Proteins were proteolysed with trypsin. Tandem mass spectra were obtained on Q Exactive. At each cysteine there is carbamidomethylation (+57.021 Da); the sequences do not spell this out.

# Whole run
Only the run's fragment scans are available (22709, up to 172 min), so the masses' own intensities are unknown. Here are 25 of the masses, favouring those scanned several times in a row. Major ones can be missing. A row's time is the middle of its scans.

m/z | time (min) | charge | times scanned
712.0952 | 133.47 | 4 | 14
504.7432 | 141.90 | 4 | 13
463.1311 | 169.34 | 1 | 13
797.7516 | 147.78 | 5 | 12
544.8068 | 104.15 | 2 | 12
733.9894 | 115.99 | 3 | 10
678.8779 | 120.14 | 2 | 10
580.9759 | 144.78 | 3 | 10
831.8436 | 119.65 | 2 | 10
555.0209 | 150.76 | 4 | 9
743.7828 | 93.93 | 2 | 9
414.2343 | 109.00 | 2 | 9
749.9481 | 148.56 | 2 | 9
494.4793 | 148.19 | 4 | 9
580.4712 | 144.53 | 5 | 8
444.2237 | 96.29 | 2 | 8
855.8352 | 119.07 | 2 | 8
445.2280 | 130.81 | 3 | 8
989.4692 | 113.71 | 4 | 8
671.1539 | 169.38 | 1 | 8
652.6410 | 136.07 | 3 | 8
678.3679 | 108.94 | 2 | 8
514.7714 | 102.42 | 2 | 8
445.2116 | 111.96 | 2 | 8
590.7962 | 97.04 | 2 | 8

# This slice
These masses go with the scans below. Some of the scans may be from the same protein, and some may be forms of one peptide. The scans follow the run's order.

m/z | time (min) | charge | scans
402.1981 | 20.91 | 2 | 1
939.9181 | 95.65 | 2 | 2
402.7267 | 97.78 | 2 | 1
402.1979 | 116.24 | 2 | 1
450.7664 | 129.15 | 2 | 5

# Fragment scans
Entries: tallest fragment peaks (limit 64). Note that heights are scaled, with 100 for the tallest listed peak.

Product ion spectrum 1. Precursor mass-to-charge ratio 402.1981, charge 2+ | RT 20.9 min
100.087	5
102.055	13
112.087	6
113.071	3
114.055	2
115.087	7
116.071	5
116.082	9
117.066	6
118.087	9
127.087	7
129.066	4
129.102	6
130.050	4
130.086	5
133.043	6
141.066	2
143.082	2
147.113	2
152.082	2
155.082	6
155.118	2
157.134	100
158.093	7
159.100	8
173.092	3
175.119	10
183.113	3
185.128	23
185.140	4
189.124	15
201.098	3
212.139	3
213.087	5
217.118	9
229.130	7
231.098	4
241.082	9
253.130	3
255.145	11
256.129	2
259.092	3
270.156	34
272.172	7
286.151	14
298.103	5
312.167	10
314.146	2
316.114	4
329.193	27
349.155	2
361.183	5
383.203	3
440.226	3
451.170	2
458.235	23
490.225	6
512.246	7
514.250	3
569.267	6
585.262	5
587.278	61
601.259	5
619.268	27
Suggested sequence: LAEEADR
ID confidence: probable
From: BMA-LEV-11, isoform e (Bma-lev-11, A0A0J9YBS9)
Fragment ions:
ion	m/z
a2	157.134
y5	619.268
b2	185.128
imm(E)	102.055
y1	175.119
y1-NH3	158.093
imm(R-NH3)	112.087
y4	490.225
internal-EAD-H2O	298.103
y3	361.183
y5-H2O	601.259
internal-EAD	316.114
b5	514.250

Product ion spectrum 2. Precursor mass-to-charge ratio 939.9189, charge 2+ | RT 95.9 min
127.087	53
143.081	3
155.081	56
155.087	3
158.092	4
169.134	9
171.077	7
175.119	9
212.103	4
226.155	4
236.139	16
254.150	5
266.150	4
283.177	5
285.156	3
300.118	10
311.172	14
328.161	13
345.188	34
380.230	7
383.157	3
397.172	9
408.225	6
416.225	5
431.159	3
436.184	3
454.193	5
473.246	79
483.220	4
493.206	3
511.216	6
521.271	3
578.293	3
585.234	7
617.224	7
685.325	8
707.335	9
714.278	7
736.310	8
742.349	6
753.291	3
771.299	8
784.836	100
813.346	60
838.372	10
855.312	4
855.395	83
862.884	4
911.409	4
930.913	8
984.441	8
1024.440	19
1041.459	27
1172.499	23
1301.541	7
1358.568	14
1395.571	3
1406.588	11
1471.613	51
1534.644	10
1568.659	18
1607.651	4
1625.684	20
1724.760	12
Suggested sequence: no confident match

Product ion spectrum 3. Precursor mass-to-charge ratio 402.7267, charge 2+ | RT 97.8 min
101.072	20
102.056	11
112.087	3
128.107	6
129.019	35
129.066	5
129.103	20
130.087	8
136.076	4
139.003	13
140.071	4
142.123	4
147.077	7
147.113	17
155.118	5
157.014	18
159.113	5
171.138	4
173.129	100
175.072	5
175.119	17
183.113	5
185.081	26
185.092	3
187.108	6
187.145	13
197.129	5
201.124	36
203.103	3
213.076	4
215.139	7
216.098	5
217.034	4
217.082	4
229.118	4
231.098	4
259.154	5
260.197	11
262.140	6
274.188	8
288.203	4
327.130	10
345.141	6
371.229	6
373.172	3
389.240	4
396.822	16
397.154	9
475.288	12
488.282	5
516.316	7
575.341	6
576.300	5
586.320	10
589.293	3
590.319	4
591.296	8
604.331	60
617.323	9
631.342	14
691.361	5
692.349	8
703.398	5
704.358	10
Suggested sequence: LSESGAIK
ID confidence: possible
Could also be: LSSQEIK [possible]
Fragment ions (first sequence):
ion	m/z
a2	173.129
y6	604.331
b2	201.124
y1-H2O	129.103
y1	147.113
y5	475.288
y2	260.197
imm(E)	102.056
y6-H2O	586.320
y1-NH3	130.087
y4-NH3	371.229
internal-ESGA	345.141
b2-H2O	183.113
internal-SGA	216.098
y7	691.361

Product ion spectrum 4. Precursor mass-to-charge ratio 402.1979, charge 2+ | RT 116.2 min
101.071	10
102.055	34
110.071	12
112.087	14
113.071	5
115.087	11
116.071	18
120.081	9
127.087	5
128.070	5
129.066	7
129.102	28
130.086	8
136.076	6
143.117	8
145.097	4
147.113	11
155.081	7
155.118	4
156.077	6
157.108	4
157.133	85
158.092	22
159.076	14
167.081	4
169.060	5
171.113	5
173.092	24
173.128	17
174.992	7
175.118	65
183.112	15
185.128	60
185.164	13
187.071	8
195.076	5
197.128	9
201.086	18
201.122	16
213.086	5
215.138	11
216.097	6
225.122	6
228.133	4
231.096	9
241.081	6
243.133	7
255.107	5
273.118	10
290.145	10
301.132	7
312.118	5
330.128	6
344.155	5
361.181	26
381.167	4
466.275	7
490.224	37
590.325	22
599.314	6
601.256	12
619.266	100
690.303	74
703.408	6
Same precursor as scan 1, but 95 min later. Shared peaks include that scan's b2, y1, y3, y4 and y5.
Suggested sequence: LAEEADR
ID confidence: confident
From: BMA-LEV-11, isoform e (Bma-lev-11, A0A0J9YBS9)
Fragment ions:
ion	m/z
y5	619.266
a2	157.133
y6	690.303
y1	175.118
b2	185.128
y4	490.224
imm(E)	102.055
y3	361.181
internal-AE-CO	173.092
y1-NH3	158.092
internal-AE	201.086
imm(R-NH3)	112.087
internal-AD-CO	159.076
y5-H2O	601.256
y2-NH3	273.118
y2	290.145
internal-AD	187.071
y5-H2O++	301.132
internal-AEE	330.128
y3-NH3	344.155
internal-AEE-H2O	312.118
y1-H2O	157.108

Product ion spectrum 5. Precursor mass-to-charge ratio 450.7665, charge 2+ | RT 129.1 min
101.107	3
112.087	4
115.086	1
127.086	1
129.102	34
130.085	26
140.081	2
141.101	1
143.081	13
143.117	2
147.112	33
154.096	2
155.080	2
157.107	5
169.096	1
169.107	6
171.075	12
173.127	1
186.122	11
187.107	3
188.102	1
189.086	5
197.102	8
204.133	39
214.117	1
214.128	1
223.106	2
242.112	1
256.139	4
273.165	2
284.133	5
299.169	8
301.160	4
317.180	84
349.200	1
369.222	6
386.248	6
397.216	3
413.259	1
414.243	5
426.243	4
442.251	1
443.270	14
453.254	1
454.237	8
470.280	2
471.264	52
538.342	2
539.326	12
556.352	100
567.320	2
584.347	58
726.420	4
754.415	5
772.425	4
Suggested sequence: KGGPKAASGK
ID confidence: confident
Fragment ions:
ion	m/z
y2	204.133
y1-H2O	129.102
y1	147.112
y1-NH3	130.085
b6	539.326
b2	186.122
b9	754.415
y9	772.425
a9	726.420
y2-NH3	187.107
a1	101.107
precursor-NH3++	442.251
b8++	349.200
b2-NH3	169.096

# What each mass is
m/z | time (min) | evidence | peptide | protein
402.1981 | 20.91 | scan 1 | LAEEADR | Bma-lev-11
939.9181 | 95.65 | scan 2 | unknown | -
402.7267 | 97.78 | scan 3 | LSESGAIK (uncertain) | -
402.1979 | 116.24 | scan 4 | LAEEADR | Bma-lev-11
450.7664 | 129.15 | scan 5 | KGGPKAASGK | -